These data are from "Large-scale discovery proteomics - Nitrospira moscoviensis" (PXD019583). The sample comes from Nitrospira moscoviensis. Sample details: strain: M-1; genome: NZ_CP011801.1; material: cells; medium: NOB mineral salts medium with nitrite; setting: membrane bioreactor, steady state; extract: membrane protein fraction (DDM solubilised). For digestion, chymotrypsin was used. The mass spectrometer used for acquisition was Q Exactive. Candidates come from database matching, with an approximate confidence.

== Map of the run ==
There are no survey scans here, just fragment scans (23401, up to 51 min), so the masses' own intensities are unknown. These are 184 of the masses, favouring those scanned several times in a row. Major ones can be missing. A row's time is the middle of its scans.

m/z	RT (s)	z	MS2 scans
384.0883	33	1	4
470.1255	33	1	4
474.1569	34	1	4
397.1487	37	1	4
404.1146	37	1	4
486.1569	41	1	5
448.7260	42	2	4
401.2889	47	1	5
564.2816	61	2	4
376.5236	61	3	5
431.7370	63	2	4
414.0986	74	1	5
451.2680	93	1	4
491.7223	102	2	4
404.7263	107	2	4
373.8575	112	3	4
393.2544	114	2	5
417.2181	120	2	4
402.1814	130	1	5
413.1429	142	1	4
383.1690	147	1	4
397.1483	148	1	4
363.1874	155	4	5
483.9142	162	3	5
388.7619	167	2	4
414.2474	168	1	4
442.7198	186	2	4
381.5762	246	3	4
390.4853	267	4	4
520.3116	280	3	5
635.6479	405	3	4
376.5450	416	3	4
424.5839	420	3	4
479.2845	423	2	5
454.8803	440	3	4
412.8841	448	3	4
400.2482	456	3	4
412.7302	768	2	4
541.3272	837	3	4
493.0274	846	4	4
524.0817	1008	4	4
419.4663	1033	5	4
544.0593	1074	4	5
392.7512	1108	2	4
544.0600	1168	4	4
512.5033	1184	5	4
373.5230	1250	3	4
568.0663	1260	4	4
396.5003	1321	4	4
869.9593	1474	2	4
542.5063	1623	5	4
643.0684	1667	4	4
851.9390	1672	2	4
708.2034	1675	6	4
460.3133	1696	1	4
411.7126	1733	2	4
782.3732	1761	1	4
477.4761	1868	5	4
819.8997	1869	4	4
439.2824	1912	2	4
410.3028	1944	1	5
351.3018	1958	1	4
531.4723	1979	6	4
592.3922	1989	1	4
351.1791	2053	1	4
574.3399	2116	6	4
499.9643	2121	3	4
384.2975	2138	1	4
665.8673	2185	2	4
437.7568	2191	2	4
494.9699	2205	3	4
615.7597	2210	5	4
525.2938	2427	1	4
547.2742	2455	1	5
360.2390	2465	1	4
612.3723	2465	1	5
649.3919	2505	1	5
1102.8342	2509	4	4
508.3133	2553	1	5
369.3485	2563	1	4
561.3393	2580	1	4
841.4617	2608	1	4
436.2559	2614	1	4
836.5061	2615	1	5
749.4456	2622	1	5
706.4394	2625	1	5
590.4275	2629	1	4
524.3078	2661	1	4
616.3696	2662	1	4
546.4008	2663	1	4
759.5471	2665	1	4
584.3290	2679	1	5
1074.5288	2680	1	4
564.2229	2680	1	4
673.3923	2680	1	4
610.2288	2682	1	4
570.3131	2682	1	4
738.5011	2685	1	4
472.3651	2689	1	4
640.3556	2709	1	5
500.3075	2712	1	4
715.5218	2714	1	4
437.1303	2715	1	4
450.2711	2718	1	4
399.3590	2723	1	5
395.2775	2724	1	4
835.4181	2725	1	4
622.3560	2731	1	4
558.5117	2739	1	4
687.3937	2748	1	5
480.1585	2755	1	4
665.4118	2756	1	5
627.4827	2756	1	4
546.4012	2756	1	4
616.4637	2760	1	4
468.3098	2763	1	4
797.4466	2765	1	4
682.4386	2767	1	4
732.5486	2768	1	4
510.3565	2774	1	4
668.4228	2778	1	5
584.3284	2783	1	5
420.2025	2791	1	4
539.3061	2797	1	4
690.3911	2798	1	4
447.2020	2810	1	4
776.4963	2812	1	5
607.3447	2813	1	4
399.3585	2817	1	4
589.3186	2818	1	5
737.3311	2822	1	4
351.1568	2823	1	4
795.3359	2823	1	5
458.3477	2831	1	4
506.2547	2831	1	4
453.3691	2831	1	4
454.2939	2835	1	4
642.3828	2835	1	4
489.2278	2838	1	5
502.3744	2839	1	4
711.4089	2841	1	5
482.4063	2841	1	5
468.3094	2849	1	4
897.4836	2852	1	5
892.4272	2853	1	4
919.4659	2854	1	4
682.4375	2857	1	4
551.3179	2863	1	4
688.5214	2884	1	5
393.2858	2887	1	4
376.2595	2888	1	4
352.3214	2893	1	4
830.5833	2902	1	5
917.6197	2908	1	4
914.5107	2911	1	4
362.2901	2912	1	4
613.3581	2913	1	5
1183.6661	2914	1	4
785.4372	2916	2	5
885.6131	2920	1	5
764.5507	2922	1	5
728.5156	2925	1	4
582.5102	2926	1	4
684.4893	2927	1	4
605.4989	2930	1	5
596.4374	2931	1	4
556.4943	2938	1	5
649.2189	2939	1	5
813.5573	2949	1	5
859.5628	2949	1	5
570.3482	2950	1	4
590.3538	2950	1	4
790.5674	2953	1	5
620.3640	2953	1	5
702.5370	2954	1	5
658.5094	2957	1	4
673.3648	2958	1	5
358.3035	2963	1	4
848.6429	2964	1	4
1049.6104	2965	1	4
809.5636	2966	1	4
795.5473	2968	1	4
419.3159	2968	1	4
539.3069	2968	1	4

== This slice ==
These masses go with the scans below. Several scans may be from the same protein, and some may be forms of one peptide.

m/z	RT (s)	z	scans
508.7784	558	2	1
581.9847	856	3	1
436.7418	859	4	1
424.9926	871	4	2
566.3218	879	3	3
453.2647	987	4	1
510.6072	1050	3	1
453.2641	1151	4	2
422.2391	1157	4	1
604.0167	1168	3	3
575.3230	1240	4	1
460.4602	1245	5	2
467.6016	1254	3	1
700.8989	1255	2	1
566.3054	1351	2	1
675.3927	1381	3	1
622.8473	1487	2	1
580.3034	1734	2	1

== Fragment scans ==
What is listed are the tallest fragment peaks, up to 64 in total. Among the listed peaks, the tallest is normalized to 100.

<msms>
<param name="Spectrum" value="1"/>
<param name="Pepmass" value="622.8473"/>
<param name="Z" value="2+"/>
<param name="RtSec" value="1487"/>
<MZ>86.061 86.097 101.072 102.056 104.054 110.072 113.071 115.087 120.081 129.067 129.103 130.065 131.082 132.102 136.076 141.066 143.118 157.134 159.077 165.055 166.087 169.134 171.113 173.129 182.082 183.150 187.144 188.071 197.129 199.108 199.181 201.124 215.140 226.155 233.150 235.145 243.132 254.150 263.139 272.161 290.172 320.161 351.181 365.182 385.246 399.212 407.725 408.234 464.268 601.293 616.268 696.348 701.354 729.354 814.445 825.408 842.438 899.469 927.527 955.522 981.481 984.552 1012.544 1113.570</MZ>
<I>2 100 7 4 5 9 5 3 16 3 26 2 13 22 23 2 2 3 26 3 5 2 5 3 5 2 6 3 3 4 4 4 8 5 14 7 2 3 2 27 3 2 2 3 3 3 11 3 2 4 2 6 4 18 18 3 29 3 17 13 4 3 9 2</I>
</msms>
Putative peptide: LSERDQLIGTL
Reliability: 0.99
Protein: OmpA-like domain-containing protein (NITMOv2_2507, A0A0K2GD97)
Explained peaks: Imm-L/I = 86.097 | b7 = 842.438 | y3-H2O = 272.161 | internal GT = 159.077 | y1 = 132.102 | b6 = 729.354 | a7 = 814.445 | a8 = 927.527 | y2 = 233.150 | internal GT-CO = 131.082 | b8 = 955.522 | b9 = 1012.544 | y2-H2O = 215.140 | Imm-Q = 101.072 | internal IG = 171.113 | b2 = 201.124 | b5 = 601.293 | Imm-E = 102.056 | a6 = 701.354 | y4-H2O = 385.246 | y3 = 290.172 | b6++ = 365.182 | a2 = 173.129 | a9 = 984.552 | b7-NH3 = 825.408 | internal GT-H2O = 141.066 | internal IG-CO = 143.118

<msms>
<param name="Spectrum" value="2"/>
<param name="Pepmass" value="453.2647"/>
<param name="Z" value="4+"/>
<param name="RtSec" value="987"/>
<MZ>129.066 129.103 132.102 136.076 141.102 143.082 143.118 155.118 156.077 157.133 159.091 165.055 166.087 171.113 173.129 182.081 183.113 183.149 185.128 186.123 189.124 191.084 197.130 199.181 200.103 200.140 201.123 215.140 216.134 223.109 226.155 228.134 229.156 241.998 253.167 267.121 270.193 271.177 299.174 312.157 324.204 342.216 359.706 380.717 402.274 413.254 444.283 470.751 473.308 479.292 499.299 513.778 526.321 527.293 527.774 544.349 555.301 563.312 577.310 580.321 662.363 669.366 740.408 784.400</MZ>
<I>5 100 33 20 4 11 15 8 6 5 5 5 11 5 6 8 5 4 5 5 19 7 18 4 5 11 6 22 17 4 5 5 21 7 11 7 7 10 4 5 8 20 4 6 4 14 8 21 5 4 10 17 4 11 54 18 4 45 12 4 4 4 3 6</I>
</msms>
Putative peptide: LRQEAADRNVIAAKAAL
Reliability: 0.99
Protein: OmpA-like domain-containing protein (NITMOv2_2507, A0A0K2GD97)
Explained peaks: b9++ = 527.774 | y1 = 132.102 | b8++ = 470.751 | internal AAKA = 342.216 | y6 = 544.349 | b10++ = 577.310 | b2-NH3 = 253.167 | b4 = 527.293 | a4 = 499.299 | internal AAK = 271.177 | b2 = 270.193 | b7 = 784.400 | y5 = 473.308 | y2-H2O = 185.128 | y4 = 402.274 | b6 = 669.366 | b5-H2O = 580.321

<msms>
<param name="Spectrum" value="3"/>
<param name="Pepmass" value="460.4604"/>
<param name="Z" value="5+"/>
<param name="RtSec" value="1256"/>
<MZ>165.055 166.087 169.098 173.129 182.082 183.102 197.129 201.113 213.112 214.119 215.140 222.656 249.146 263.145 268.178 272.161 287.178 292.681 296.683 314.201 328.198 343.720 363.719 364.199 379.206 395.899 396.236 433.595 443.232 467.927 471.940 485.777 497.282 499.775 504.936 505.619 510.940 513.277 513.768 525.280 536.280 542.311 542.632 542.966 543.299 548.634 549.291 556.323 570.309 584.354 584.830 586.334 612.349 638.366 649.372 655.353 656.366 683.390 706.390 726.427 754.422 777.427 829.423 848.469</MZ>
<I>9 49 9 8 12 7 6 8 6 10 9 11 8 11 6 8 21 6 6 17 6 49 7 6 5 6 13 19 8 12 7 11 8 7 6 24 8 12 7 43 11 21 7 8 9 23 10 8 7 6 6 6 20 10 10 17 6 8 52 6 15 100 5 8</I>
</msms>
Putative peptide: KRAGELETDAARAKDLERRL
Reliability: 0.90
Protein: OmpA-like domain-containing protein (NITMOv2_2507, A0A0K2GD97)
Explained peaks: y5++ = 343.720 | b5-NH3 = 525.280 | y13+++ = 505.619 | y14+++ = 548.634 | b5 = 542.311 | y4++ = 287.178 | y11+++ = 433.595 | b4-NH3 = 396.236 | b10++ = 536.280 | y3++ = 222.656 | b5-NH3++ = 263.145 | b6-NH3 = 638.366 | y4-NH3 = 556.323 | y12+++ = 471.940 | b2-NH3 = 268.178 | b6++ = 328.198 | y15+++ = 586.334

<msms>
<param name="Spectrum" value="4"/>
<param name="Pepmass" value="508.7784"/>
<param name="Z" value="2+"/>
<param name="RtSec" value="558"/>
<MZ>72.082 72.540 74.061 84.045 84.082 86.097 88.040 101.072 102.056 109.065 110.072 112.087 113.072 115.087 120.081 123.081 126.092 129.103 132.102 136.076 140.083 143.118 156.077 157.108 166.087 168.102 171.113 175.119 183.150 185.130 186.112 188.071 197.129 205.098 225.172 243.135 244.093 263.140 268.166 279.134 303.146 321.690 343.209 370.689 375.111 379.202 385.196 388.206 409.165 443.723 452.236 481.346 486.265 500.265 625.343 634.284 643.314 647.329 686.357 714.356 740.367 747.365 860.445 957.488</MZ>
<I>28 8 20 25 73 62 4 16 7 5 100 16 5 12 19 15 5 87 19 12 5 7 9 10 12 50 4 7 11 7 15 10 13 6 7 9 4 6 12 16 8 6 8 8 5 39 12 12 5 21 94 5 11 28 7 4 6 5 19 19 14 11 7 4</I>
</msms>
Putative peptide: RLSERDQL
Reliability: 0.99
Protein: OmpA-like domain-containing protein (NITMOv2_2507, A0A0K2GD97)
Explained peaks: Imm-L/I = 86.097 | b6++ = 379.202 | precursor-NH3++ = 500.265 | Imm-E-H2O = 84.045 | y1 = 132.102 | Imm-Q = 101.072 | Imm-R-NH3 = 112.087 | b6-NH3 = 740.367 | b4 = 486.265 | y6 = 747.365 | y2-NH3 = 243.135 | b6-NH3++ = 370.689 | Imm-E = 102.056 | y7 = 860.445 | b5-NH3 = 625.343 | y5-NH3 = 643.314 | b5++ = 321.690 | Imm-D = 88.040

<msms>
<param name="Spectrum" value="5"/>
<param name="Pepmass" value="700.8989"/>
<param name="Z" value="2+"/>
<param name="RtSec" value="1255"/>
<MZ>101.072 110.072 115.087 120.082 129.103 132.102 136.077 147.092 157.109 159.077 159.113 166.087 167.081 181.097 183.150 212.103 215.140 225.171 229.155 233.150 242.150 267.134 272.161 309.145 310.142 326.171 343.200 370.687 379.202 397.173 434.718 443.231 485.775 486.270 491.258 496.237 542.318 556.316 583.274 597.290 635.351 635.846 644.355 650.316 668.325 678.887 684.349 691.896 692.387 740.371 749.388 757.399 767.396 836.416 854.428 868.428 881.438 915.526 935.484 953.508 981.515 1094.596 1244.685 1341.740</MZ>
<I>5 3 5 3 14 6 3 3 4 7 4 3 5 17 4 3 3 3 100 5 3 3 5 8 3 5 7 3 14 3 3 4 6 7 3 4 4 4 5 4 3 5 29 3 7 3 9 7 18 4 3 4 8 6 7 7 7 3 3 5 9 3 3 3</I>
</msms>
Compared with scan 1, the neutral mass is about 156.10 Da heavier. The peaks in common include that scan's y1 and y2. Moved by the same mass, divided by the ion's charge: scan 1's b5 to 757.399 (b6 here), b6++ to 443.231 (b7++ here).
Putative peptide: RLSERDQLIGTL
Reliability: 0.99
Protein: OmpA-like domain-containing protein (NITMOv2_2507, A0A0K2GD97)
Explained peaks: precursor-NH3++ = 692.387 | b6++ = 379.202 | b8-NH3 = 981.515 | precursor-H2O++ = 691.896 | b7-NH3 = 868.428 | b4 = 486.270 | y1 = 132.102 | y2 = 233.150 | y3-H2O = 272.161 | Imm-Q = 101.072 | b6 = 757.399 | b9++ = 556.316 | b6-NH3 = 740.371 | b7++ = 443.231 | b7-NH3++ = 434.718 | b8-NH3++ = 491.258 | y11 = 1244.685 | b9-NH3 = 1094.596 | b11++ = 635.351 | b6-NH3++ = 370.687 | y8 = 915.526 | y2-H2O = 215.140

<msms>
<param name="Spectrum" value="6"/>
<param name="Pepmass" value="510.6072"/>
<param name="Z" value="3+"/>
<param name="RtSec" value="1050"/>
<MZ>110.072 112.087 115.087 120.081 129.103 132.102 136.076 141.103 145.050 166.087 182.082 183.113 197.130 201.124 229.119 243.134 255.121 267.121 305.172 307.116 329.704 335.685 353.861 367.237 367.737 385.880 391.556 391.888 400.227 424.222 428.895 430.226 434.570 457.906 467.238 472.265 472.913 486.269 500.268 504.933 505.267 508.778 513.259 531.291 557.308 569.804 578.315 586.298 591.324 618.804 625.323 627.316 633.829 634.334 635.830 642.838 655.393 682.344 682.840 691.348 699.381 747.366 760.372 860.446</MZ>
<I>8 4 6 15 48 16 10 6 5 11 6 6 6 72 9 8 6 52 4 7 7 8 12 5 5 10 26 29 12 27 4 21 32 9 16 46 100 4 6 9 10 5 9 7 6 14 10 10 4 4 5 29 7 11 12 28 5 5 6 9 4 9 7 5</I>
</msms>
Relative to scan 4, this peptide measures about 513.26 Da heavier. Recurring here: that scan's y1, y6 and y7. Shifted by that mass, divided by the ion's charge: scan 4's b5++ to 578.315 (b9++ here), b6++ to 635.830 (b10++ here).
Putative peptide: DLERRLSERDQL
Reliability: 0.99
Protein: OmpA-like domain-containing protein (NITMOv2_2507, A0A0K2GD97)
Explained peaks: a2 = 201.124 | y11+++ = 472.265 | y10+++ = 434.570 | b10-NH3++ = 627.316 | y9+++ iso1 = 391.888 | y10-NH3++ = 642.838 | y9+++ = 391.556 | y1 = 132.102 | b9-NH3++ = 569.804 | b10++ = 635.830 | b9++ = 578.315 | precursor-NH3+++ iso1 = 505.267 | y6 = 747.366 | precursor-NH3+++ = 504.933 | b11-NH3++ = 691.348 | b2 = 229.119 | b5++ = 335.685 | y2-NH3 = 243.134 | y4 = 531.291 | b8++ = 500.268 | y7 = 860.446 | y8++ = 508.778 | y11-NH3++ = 699.381 | internal RLSE = 486.269 | Imm-R-NH3 = 112.087

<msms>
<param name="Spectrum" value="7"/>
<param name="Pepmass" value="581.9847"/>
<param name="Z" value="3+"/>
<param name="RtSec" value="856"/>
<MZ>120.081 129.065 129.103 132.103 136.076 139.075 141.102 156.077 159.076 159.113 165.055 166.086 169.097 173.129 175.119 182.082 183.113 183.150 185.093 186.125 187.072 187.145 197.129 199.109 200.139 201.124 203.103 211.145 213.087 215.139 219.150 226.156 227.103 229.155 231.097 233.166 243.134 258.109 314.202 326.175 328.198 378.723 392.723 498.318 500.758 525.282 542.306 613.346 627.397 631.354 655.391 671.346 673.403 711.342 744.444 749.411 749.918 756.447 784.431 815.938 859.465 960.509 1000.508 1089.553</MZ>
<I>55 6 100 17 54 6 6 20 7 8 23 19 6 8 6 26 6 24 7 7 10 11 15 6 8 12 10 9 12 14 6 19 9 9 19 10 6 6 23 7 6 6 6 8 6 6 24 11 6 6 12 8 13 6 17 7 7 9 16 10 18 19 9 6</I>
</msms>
Putative peptide: KRAGELETDAARAKDL
Reliability: 0.99
Protein: OmpA-like domain-containing protein (NITMOv2_2507, A0A0K2GD97)
Explained peaks: b5 = 542.306 | y9 = 960.509 | y8 = 859.465 | y7 = 744.444 | y1 = 132.103 | b7 = 784.431 | y6 = 673.403 | b6 = 655.391 | b9 = 1000.508 | b14++ iso1 = 749.918 | b14++ = 749.411 | y10 = 1089.553 | b7++ = 392.723 | b6++ = 328.198 | b9++ = 500.758 | b5-NH3 = 525.282 | a6 = 627.397 | internal AGE = 258.109

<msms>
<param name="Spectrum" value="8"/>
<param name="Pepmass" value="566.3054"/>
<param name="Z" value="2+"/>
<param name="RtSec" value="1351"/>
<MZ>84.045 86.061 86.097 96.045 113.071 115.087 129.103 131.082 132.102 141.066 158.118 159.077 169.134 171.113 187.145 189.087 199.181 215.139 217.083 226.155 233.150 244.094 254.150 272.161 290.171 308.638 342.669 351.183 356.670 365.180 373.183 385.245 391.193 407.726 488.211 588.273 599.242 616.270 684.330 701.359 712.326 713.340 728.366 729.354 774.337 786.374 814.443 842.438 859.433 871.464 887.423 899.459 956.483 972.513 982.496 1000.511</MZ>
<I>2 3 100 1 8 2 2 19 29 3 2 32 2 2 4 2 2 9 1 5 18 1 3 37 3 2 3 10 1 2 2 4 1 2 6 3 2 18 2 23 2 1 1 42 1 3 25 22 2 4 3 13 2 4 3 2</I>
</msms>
Relative to scan 1, this peptide measures about 113.08 Da lighter. Shared peaks include scan 1's y1, y2 and y3. Shifted by that mass, divided by the ion's charge: that scan's b5 to 488.211 (b4 here), b6 to 616.270 (b5 here), b6++ to 308.638 (b5++ here), b7 to 729.354 (b6 here), b8 to 842.438 (b7 here).
Putative peptide: SERDQLIGTL
Reliability: 0.99
Protein: OmpA-like domain-containing protein (NITMOv2_2507, A0A0K2GD97)
Explained peaks: Imm-L/I = 86.097 | b6 = 729.354 | y3-H2O = 272.161 | internal GT = 159.077 | y1 = 132.102 | a7 = 814.443 | a6 = 701.359 | b7 = 842.438 | internal GT-CO = 131.082 | b5 = 616.270 | y2 = 233.150 | b8 = 899.459 | y2-H2O = 215.139 | b4 = 488.211 | a8 = 871.464 | a9 = 972.513 | y4-H2O = 385.245 | b9-H2O = 982.496 | y3 = 290.171 | a5 = 588.273 | internal GT-H2O = 141.066 | b9 = 1000.511 | b3 = 373.183 | internal IG = 171.113 | b6-NH3 = 712.326 | b5++ = 308.638 | b5-NH3 = 599.242 | Imm-E-H2O = 84.045 | b6++ = 365.180 | a2 = 189.087 | b2 = 217.083 | b6-NH3++ = 356.670 | internal DQ = 244.094

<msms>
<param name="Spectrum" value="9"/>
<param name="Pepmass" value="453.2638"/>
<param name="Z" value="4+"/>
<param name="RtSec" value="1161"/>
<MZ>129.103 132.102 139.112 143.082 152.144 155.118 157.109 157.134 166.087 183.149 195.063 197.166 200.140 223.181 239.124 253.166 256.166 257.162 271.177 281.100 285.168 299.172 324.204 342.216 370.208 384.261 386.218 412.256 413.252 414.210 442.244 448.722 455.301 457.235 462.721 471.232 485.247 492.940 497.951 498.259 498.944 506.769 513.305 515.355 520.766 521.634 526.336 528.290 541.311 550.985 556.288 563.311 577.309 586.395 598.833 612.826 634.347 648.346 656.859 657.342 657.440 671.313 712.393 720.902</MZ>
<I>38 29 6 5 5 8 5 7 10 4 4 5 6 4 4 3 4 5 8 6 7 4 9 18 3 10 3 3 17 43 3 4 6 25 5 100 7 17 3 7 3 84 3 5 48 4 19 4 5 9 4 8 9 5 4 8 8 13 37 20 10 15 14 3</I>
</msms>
Putative peptide: RQEAADRNVIAAKAALL
Reliability: 0.99
Protein: OmpA-like domain-containing protein (NITMOv2_2507, A0A0K2GD97)
Explained peaks: b8++ = 471.232 | b9++ = 520.766 | b3 = 414.210 | y1 = 132.102 | internal AAKA = 342.216 | b6 = 671.313 | b13++ = 712.393 | b12++ = 648.346 | internal IAAK = 384.261 | b10++ = 577.309 | internal AAK = 271.177 | b11++ = 612.826 | b2 = 285.168 | b4 = 485.247 | internal AK = 200.140 | y6 = 586.395 | internal AA = 143.082 | b8-NH3++ = 462.721 | y5 = 515.355 | internal IAA = 256.166 | a5 = 528.290 | b5 = 556.288 | a3 = 386.218 | b14+++ = 498.944

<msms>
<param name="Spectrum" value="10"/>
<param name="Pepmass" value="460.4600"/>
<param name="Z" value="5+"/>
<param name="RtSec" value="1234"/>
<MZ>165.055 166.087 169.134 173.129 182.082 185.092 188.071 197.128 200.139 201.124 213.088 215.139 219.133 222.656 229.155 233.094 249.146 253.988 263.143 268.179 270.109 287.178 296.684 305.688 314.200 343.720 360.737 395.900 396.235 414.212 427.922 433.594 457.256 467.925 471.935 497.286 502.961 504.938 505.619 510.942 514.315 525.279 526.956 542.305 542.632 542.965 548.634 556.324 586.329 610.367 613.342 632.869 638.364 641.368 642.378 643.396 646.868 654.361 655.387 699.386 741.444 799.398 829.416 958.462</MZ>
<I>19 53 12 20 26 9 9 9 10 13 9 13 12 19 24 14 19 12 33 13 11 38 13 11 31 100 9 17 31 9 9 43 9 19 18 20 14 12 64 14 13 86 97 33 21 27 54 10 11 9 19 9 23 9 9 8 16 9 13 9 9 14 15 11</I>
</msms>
Same precursor as scan 3 and at about the same time. Shared peaks include that scan's y3++, y4++, y5++, y11+++, y12+++, y13+++, y14+++ and y15+++.
Putative peptide: KRAGELETDAARAKDLERRL
Reliability: 0.90
Protein: OmpA-like domain-containing protein (NITMOv2_2507, A0A0K2GD97)
Explained peaks: y5++ = 343.720 | b5-NH3 = 525.279 | y13+++ = 505.619 | y14+++ = 548.634 | y11+++ = 433.594 | y4++ = 287.178 | b5 = 542.305 | b5-NH3++ = 263.143 | b4-NH3 = 396.235 | b6-NH3 = 638.364 | y3++ = 222.656 | y12+++ = 471.935 | b2-NH3 = 268.179 | b6 = 655.387 | a5 = 514.315 | b6+++ = 219.133 | y15+++ = 586.329 | internal AK = 200.139 | y4-NH3 = 556.324 | y11-NH3++ = 641.368 | internal RAGE = 414.212

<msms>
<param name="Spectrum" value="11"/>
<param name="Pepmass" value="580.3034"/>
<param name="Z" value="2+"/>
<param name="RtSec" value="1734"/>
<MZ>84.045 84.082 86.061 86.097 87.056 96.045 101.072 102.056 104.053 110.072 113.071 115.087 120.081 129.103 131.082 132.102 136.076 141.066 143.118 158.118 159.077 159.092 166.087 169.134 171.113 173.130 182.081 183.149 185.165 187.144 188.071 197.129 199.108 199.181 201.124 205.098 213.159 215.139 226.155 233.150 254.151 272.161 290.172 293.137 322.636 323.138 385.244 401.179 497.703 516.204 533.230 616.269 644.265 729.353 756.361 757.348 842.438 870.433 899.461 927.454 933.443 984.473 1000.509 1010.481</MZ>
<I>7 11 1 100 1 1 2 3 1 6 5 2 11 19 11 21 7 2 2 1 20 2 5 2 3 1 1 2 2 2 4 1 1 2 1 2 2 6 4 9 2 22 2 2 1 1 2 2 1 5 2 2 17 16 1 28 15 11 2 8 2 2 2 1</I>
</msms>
Compared with scan 8, this peptide measures about 28.00 Da heavier. The peaks in common include scan 8's y1, y2 and y3. Shifted by that mass, divided by the ion's charge: scan 8's b3 to 401.179, b4 to 516.204, b5 to 644.265, b5++ to 322.636, b6 to 757.348.
Putative peptide: [Formyl]-SERDQLIGTL
Reliability: 0.85
Protein: OmpA-like domain-containing protein (NITMOv2_2507, A0A0K2GD97)
Explained peaks: Imm-L/I = 86.097 | b6 = 757.348 | y3-H2O = 272.161 | y1 = 132.102 | internal GT = 159.077 | b5 = 644.265 | a6 = 729.353 | a7 = 842.438 | internal GT-CO = 131.082 | b7 = 870.433 | y2 = 233.150 | b8 = 927.454 | Imm-E-H2O = 84.045 | y2-H2O = 215.139 | b4 = 516.204 | Imm-E = 102.056 | internal IG = 171.113 | internal IG-CO = 143.118 | y4-H2O = 385.244 | y3 = 290.172 | Imm-Q = 101.072 | internal GT-H2O = 141.066 | a5 = 616.269 | a8 = 899.461 | b3 = 401.179 | b5++ = 322.636

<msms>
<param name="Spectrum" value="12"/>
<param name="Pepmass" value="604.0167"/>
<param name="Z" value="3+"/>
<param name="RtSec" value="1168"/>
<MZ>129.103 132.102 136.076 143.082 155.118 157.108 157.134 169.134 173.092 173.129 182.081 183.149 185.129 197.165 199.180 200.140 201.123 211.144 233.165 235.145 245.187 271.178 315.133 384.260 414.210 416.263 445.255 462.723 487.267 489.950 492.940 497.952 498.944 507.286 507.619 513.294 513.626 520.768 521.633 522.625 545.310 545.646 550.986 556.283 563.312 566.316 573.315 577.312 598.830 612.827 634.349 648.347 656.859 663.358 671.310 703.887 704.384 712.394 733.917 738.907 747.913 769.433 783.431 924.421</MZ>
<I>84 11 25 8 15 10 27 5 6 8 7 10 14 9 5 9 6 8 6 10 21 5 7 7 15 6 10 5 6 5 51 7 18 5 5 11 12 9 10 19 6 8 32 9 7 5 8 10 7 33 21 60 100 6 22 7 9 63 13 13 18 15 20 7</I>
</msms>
The same neutral mass as scan 9, in a different charge state and at about the same time. The peaks in common include that scan's b5, b6, b9++, b10++, b11++, b12++, b13++ and y1.
Putative peptide: RQEAADRNVIAAKAALL
Reliability: 0.99
Protein: OmpA-like domain-containing protein (NITMOv2_2507, A0A0K2GD97)
Explained peaks: b13++ = 712.394 | b12++ = 648.347 | b11++ = 612.827 | b6 = 671.310 | y2 = 245.187 | b15++ = 783.431 | b14++ = 747.913 | b3 = 414.210 | b14-H2O++ = 738.907 | y1 = 132.102 | b10++ = 577.312 | b9++ = 520.768 | b13-NH3++ iso1 = 704.384 | b5 = 556.283 | internal IAAK = 384.260 | b13-NH3++ = 703.887 | internal AAK = 271.178 | b8-NH3++ = 462.723

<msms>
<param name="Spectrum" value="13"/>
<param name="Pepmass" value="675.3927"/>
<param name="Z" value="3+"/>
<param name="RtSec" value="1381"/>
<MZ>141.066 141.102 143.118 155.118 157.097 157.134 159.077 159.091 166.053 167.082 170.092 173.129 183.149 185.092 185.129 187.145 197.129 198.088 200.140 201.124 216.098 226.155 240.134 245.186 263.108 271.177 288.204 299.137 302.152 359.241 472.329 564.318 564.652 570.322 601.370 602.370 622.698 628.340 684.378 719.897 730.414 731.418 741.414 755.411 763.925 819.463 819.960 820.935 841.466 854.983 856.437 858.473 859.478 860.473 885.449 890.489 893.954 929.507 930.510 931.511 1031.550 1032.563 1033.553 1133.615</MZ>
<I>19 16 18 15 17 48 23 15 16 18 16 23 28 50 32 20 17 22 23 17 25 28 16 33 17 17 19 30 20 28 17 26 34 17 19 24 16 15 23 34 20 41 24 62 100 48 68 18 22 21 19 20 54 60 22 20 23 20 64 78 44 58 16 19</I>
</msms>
Against scan 12, the neutral mass is about 214.13 Da heavier. Shared peaks include scan 12's y2. Moved by the same mass, divided by the ion's charge: scan 12's b3 to 628.340 (b5 here), b6 to 885.449 (b8 here), b10++ to 684.378 (b12++ here), b11++ to 719.897 (b13++ here), b12++ to 755.411 (b14++ here).
Putative peptide: TLRQEAADRNVIAAKAALL
Reliability: 0.90
Protein: OmpA-like domain-containing protein (NITMOv2_2507, A0A0K2GD97)
Explained peaks: b15++ iso1 = 819.960 | b14++ = 755.411 | b15++ = 819.463 | b13++ = 719.897 | y2 = 245.186 | b12++ = 684.378 | b8 = 885.449 | b16++ = 854.983 | a2 = 187.145 | b2-H2O = 197.129 | b5 = 628.340

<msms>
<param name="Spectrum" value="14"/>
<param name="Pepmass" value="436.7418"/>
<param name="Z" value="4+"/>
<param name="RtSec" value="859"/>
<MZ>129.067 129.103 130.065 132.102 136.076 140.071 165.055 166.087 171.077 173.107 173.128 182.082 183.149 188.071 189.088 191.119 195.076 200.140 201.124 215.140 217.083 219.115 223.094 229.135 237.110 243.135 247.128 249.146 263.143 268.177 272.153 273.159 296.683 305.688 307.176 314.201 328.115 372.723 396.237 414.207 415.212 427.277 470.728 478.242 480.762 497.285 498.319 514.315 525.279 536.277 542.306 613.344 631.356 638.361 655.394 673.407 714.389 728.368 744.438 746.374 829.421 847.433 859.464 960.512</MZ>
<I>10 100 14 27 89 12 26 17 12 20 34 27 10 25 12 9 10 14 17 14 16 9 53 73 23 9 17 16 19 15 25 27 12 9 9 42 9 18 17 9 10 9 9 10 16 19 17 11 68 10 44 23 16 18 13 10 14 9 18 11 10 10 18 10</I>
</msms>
The same neutral mass as scan 7, at another charge and at about the same time. Recurring here: that scan's b5, b6, y1, y6, y7, y8 and y9.
Putative peptide: KRAGELETDAARAKDL
Reliability: 0.99
Protein: OmpA-like domain-containing protein (NITMOv2_2507, A0A0K2GD97)
Explained peaks: b5-NH3 = 525.279 | b5 = 542.306 | y1 = 132.102 | b5-NH3++ = 263.143 | y7 = 744.438 | y7++ = 372.723 | y8 = 859.464 | b6-NH3 = 638.361 | b4-NH3 = 396.237 | y2 = 247.128 | y9++ = 480.762 | b2-NH3 = 268.177 | b6 = 655.394 | a5 = 514.315 | y9 = 960.512 | y6 = 673.407 | b10++ = 536.277 | internal RAGE = 414.207 | internal ARAK = 427.277

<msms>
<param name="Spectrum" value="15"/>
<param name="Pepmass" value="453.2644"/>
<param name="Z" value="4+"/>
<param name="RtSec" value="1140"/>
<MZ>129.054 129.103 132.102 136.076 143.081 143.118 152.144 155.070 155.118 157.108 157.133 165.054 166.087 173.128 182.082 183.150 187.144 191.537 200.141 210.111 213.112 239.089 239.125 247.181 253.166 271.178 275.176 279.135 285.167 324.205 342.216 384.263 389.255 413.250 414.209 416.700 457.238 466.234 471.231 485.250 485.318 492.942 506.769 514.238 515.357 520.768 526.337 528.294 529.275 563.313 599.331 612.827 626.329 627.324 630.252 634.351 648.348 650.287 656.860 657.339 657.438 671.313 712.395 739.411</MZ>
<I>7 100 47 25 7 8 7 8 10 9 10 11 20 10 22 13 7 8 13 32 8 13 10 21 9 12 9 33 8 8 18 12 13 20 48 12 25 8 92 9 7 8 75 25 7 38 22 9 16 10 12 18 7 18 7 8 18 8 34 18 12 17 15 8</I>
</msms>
The same neutral mass as scan 12, in a different charge state and at about the same time. Recurring here: scan 12's b3, b6, b9++, b11++, b12++, b13++ and y1.
Putative peptide: RQEAADRNVIAAKAALL
Reliability: 0.99
Protein: OmpA-like domain-containing protein (NITMOv2_2507, A0A0K2GD97)
Explained peaks: b8++ = 471.231 | b3 = 414.209 | y1 = 132.102 | b9++ = 520.768 | b11++ = 612.827 | internal AAKA = 342.216 | b12++ = 648.348 | b6 = 671.313 | b13++ = 712.395 | internal IAAK = 384.263 | y7 = 657.438 | internal AAK = 271.178 | b4 = 485.250 | b2 = 285.167 | y5 = 515.357

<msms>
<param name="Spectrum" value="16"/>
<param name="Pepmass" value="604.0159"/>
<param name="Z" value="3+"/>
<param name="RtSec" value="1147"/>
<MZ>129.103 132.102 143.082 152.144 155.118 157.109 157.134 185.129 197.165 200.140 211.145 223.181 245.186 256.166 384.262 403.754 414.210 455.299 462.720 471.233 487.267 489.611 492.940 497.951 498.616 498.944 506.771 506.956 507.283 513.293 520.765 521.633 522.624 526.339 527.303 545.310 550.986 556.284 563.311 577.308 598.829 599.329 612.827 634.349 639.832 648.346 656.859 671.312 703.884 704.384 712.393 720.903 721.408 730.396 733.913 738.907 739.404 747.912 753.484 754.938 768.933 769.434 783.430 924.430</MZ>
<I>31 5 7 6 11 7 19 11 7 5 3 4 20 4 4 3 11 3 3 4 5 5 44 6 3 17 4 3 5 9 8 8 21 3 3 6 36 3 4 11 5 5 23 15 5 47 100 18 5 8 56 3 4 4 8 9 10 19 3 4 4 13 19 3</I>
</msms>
Same neutral mass as scan 9, in a different charge state and at about the same time. Recurring here: scan 9's b6, b8++, b9++, b10++, b11++, b12++, b13++ and y1.
Putative peptide: RQEAADRNVIAAKAALL
Reliability: 0.99
Protein: OmpA-like domain-containing protein (NITMOv2_2507, A0A0K2GD97)
Explained peaks: b13++ = 712.393 | b12++ = 648.346 | b11++ = 612.827 | y2 = 245.186 | b15++ = 783.430 | b14++ = 747.912 | b6 = 671.312 | b10++ = 577.308 | b3 = 414.210 | b14-NH3++ = 739.404 | b14-H2O++ = 738.907 | b9++ = 520.765 | y1 = 132.102 | b12-NH3++ = 639.832 | b13-NH3++ = 703.884 | b8++ = 471.233 | internal IAA = 256.166 | internal IAAK = 384.262 | b8-NH3++ = 462.720 | b5 = 556.284 | b8-NH3 = 924.430 | y8-NH3 = 753.484

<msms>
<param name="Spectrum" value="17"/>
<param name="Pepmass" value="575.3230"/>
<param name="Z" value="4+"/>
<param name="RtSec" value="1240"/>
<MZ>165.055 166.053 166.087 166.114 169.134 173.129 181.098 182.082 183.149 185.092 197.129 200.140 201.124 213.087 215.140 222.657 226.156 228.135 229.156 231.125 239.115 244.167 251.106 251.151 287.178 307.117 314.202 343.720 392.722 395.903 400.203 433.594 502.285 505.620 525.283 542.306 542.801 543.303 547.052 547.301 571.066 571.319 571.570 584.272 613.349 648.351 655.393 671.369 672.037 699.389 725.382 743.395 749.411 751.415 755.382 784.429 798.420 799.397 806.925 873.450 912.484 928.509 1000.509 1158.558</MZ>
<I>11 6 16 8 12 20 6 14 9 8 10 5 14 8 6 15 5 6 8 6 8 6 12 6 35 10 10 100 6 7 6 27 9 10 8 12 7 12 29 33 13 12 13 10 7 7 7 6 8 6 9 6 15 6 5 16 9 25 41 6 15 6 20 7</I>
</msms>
The same neutral mass as scan 10, in a different charge state and at about the same time. Recurring here: that scan's b5, b6, y3++, y4++, y5++, y11+++ and y13+++.
Putative peptide: KRAGELETDAARAKDLERRL
Reliability: 0.99
Protein: OmpA-like domain-containing protein (NITMOv2_2507, A0A0K2GD97)
Explained peaks: y5++ = 343.720 | b15++ = 806.925 | y4++ = 287.178 | y11+++ = 433.594 | b9 = 1000.509 | b7 = 784.429 | y3++ = 222.657 | b14++ = 749.411 | precursor-NH3++++ iso2 = 571.570 | precursor-NH3++++ = 571.066 | precursor-NH3++++ iso1 = 571.319 | b5 = 542.306 | y19++++ = 543.303 | y13+++ = 505.620 | b15-NH3++ = 798.420 | b5-NH3 = 525.283 | b6 = 655.393 | y17+++ = 648.351 | b7++ = 392.722 | internal AK = 200.140

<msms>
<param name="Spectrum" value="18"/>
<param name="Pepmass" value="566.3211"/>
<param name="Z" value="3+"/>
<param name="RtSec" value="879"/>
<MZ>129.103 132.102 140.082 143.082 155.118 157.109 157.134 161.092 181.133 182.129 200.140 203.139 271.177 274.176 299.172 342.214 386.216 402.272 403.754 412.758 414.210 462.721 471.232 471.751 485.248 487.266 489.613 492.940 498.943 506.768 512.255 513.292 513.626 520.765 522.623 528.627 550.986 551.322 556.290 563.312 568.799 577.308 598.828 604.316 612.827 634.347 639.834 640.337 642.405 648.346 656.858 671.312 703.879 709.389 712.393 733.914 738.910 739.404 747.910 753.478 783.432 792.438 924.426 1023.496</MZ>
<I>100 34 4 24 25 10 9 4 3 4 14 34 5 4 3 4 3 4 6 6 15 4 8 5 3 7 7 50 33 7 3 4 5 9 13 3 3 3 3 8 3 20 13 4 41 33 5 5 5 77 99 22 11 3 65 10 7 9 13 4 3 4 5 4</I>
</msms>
Relative to scan 16, this peptide measures about 113.08 Da lighter. Recurring here: scan 16's b9++, b10++, b11++, b12++, b13++, b14++, b15++ and y1.
Putative peptide: RQEAADRNVIAAKAAL
Reliability: 0.99
Protein: OmpA-like domain-containing protein (NITMOv2_2507, A0A0K2GD97)
Explained peaks: b12++ = 648.346 | b13++ = 712.393 | b11++ = 612.827 | y1 = 132.102 | y2 = 203.139 | internal AA = 143.082 | b6 = 671.312 | b10++ = 577.308 | b3 = 414.210 | internal AK = 200.140 | b14++ = 747.910 | b13-NH3++ = 703.879 | b14-NH3++ = 739.404 | b9++ = 520.765 | b8++ = 471.232 | b14-H2O++ = 738.910 | internal AAK = 271.177 | b12-NH3++ iso1 = 640.337 | b8-NH3 = 924.426 | b12-NH3++ = 639.834 | b9-NH3 = 1023.496 | y3 = 274.176 | b11-NH3++ = 604.316 | internal AAKA = 342.214 | b8-NH3++ = 462.721 | y4 = 402.272 | b9-NH3++ = 512.255 | b15++ = 783.432 | b5 = 556.290 | b10-NH3++ = 568.799 | b4 = 485.248 | a3 = 386.216

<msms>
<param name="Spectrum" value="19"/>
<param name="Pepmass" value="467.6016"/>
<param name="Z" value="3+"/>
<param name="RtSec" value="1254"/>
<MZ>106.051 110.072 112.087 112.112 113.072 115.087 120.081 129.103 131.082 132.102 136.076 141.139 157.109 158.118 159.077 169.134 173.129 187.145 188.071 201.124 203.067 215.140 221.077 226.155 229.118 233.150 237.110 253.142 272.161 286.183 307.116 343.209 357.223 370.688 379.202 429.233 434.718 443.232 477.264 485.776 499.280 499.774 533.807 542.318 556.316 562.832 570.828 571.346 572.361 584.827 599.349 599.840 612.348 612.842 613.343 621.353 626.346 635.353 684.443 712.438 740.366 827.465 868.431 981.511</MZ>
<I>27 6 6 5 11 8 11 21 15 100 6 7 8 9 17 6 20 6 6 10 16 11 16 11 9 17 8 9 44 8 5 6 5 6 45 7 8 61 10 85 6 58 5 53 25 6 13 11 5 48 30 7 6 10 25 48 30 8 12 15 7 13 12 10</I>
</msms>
The same neutral mass as scan 5, in a different charge state and at about the same time. The peaks in common include that scan's b6++, b7++, b9++, b11++, y1 and y2.
Putative peptide: RLSERDQLIGTL
Reliability: 0.99
Protein: OmpA-like domain-containing protein (NITMOv2_2507, A0A0K2GD97)
Explained peaks: y1 = 132.102 | b7++ = 443.232 | b8++ = 499.774 | b10++ = 584.827 | b6++ = 379.202 | y3-H2O = 272.161 | b11-H2O++ = 626.346 | b9++ = 556.316 | internal LS-CO = 173.129 | y2 = 233.150 | internal GT = 159.077 | internal GT-CO = 131.082 | b7-NH3 = 868.431 | y2-H2O = 215.140 | b8-NH3 = 981.511 | internal LS = 201.124 | b11++ = 635.353 | b7-NH3++ = 434.718 | b6-NH3 = 740.366 | Imm-R-NH3 = 112.087 | b6-NH3++ = 370.688 | b3 = 357.223

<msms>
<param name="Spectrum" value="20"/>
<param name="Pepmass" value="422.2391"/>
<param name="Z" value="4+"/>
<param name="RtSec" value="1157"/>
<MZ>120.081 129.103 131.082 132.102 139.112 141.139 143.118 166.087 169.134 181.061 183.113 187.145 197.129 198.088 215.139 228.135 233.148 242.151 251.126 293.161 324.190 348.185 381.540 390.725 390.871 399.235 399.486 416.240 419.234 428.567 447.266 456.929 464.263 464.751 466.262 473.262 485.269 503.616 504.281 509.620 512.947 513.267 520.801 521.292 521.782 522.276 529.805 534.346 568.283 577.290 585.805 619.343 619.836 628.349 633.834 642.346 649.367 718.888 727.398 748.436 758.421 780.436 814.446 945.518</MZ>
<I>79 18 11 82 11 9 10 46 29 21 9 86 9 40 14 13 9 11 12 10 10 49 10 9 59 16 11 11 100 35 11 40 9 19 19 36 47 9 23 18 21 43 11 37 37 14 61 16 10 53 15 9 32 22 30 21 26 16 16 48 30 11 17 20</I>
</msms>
Relative to scan 5, the neutral mass is about 285.14 Da heavier. Recurring here: that scan's y1 and y2. Moved by the same mass, divided by the ion's charge: scan 5's b7++ to 585.805 (b9++ here).
Putative peptide: ERRLSERDQLIGTL
Reliability: 0.95
Protein: OmpA-like domain-containing protein (NITMOv2_2507, A0A0K2GD97)
Explained peaks: y1 = 132.102 | b9+++ = 390.871 | b9-NH3++ = 577.290 | b8+++ = 348.185 | b12+++ = 485.269 | b8-NH3++ = 513.267 | b10+++ = 428.567 | b10-NH3++ = 633.834 | b10++ = 642.346 | b11+++ = 466.262 | b12-NH3++ = 718.888 | b12++ = 727.398 | b9++ = 585.805 | y2-H2O = 215.139 | y2 = 233.148 | b7++ = 464.263

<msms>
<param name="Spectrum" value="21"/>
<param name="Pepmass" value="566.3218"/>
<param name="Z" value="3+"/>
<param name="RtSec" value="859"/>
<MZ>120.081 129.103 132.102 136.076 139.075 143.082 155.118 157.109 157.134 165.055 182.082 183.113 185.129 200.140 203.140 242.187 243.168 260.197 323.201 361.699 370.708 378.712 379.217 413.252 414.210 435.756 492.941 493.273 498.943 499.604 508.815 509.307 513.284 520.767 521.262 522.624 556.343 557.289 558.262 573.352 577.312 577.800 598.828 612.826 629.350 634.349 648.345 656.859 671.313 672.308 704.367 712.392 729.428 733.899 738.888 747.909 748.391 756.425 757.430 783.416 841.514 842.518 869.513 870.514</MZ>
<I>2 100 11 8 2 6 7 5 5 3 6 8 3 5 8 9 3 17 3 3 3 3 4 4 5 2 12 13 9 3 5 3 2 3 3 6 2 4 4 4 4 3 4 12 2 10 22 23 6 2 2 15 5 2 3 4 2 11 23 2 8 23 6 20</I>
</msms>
Same precursor as scan 18 and at about the same time. Shared peaks include that scan's b9++, b10++, b11++, b12++, b13++, b14++, y1 and y2.
Putative peptide: RQEAADRNVIAAKAAL
Reliability: 0.99
Protein: OmpA-like domain-containing protein (NITMOv2_2507, A0A0K2GD97)
Explained peaks: b12++ = 648.345 | b13++ = 712.392 | b11++ = 612.826 | y1 = 132.102 | y2 = 203.140 | b6 = 671.313 | b3 = 414.210 | b14++ = 747.909 | b10++ = 577.312 | b9++ = 520.767 | y2-H2O = 185.129

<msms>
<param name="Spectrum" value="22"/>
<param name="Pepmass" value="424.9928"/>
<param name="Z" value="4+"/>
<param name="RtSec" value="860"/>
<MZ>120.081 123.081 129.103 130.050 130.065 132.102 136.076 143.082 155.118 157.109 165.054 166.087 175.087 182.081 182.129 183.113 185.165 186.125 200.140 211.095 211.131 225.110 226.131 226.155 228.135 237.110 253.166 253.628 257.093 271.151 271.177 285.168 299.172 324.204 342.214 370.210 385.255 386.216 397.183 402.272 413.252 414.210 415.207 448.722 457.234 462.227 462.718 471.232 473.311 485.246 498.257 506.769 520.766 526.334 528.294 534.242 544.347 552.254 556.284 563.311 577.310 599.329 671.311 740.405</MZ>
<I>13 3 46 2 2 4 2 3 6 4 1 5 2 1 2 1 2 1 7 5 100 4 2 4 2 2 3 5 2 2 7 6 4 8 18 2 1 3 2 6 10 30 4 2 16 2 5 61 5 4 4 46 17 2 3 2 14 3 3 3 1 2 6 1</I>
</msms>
The same neutral mass as scan 18, at another charge and at about the same time. Shared peaks include scan 18's b4, b5, b6, b8++, b9++, b10++, y1 and y4.
Putative peptide: RQEAADRNVIAAKAAL
Reliability: 0.99
Protein: OmpA-like domain-containing protein (NITMOv2_2507, A0A0K2GD97)
Explained peaks: b8++ = 471.232 | b3 = 414.210 | internal AAKA = 342.214 | b9++ = 520.766 | y6 = 544.347 | internal AAK = 271.177 | y4 = 402.272 | b2 = 285.168 | b6 = 671.311 | y5 = 473.311 | b8-NH3++ = 462.718 | y1 = 132.102 | b4 = 485.246 | a3 = 386.216 | b5 = 556.284 | b3-NH3 = 397.183 | b8-H2O++ = 462.227 | b10++ = 577.310

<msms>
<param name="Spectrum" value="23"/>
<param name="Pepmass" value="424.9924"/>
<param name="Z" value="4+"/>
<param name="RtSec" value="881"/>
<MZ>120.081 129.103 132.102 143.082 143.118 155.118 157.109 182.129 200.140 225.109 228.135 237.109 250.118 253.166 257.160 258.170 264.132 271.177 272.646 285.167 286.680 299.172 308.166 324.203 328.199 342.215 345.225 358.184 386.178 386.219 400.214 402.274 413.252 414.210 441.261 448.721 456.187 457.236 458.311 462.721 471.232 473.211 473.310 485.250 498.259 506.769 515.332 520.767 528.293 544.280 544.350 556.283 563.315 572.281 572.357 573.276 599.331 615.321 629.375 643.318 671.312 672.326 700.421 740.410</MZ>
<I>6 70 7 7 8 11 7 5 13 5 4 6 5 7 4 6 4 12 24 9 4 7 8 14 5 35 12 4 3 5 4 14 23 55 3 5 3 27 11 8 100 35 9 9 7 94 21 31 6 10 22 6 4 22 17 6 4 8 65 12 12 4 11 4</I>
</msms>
The same neutral mass as scan 18, in a different charge state and at about the same time. The peaks in common include that scan's b3, b4, b5, b6, b8++, b9++, y1 and y4.
Putative peptide: RQEAADRNVIAAKAAL
Reliability: 0.99
Protein: OmpA-like domain-containing protein (NITMOv2_2507, A0A0K2GD97)
Explained peaks: b8++ = 471.232 | b3 = 414.210 | internal AAKA = 342.215 | b9++ = 520.767 | y6 = 544.350 | y4 = 402.274 | internal AAK = 271.177 | b6 = 671.312 | a6 = 643.318 | y5 = 473.310 | b4 = 485.250 | b2 = 285.167 | b8-NH3++ = 462.721 | y1 = 132.102 | b5 = 556.283 | a5 = 528.293 | a3 = 386.219 | internal DRN = 386.178

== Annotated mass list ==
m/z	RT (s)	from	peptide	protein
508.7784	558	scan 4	RLSERDQL	OmpA-like domain-containing protein (A0A0K2GD97)
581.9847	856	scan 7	KRAGELETDAARAKDL	OmpA-like domain-containing protein (A0A0K2GD97)
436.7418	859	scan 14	KRAGELETDAARAKDL	OmpA-like domain-containing protein (A0A0K2GD97)
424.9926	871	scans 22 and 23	RQEAADRNVIAAKAAL	OmpA-like domain-containing protein (A0A0K2GD97)
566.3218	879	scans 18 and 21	RQEAADRNVIAAKAAL	OmpA-like domain-containing protein (A0A0K2GD97)
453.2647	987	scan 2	LRQEAADRNVIAAKAAL	OmpA-like domain-containing protein (A0A0K2GD97)
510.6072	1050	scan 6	DLERRLSERDQL	OmpA-like domain-containing protein (A0A0K2GD97)
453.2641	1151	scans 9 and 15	RQEAADRNVIAAKAALL	OmpA-like domain-containing protein (A0A0K2GD97)
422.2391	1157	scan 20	ERRLSERDQLIGTL	OmpA-like domain-containing protein (A0A0K2GD97)
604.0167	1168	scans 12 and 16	RQEAADRNVIAAKAALL	OmpA-like domain-containing protein (A0A0K2GD97)
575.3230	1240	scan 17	KRAGELETDAARAKDLERRL	OmpA-like domain-containing protein (A0A0K2GD97)
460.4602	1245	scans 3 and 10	KRAGELETDAARAKDLERRL	OmpA-like domain-containing protein (A0A0K2GD97)
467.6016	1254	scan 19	RLSERDQLIGTL	OmpA-like domain-containing protein (A0A0K2GD97)
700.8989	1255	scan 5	RLSERDQLIGTL	OmpA-like domain-containing protein (A0A0K2GD97)
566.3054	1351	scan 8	SERDQLIGTL	OmpA-like domain-containing protein (A0A0K2GD97)
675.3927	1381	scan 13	TLRQEAADRNVIAAKAALL	OmpA-like domain-containing protein (A0A0K2GD97)
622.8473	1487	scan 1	LSERDQLIGTL	OmpA-like domain-containing protein (A0A0K2GD97)
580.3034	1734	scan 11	[Formyl]-SERDQLIGTL	OmpA-like domain-containing protein (A0A0K2GD97)

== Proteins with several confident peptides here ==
- Scans 1, 2, 3, 4, 5, 6, 7, 8, 9, 10, 11, 12, 13, 14, 15, 16, 17, 18, 19, 20, 21, 22 and 23: 12 peptides of OmpA-like domain-containing protein (NITMOv2_2507, A0A0K2GD97). These scans cover residues 220-266 of its 513 residues.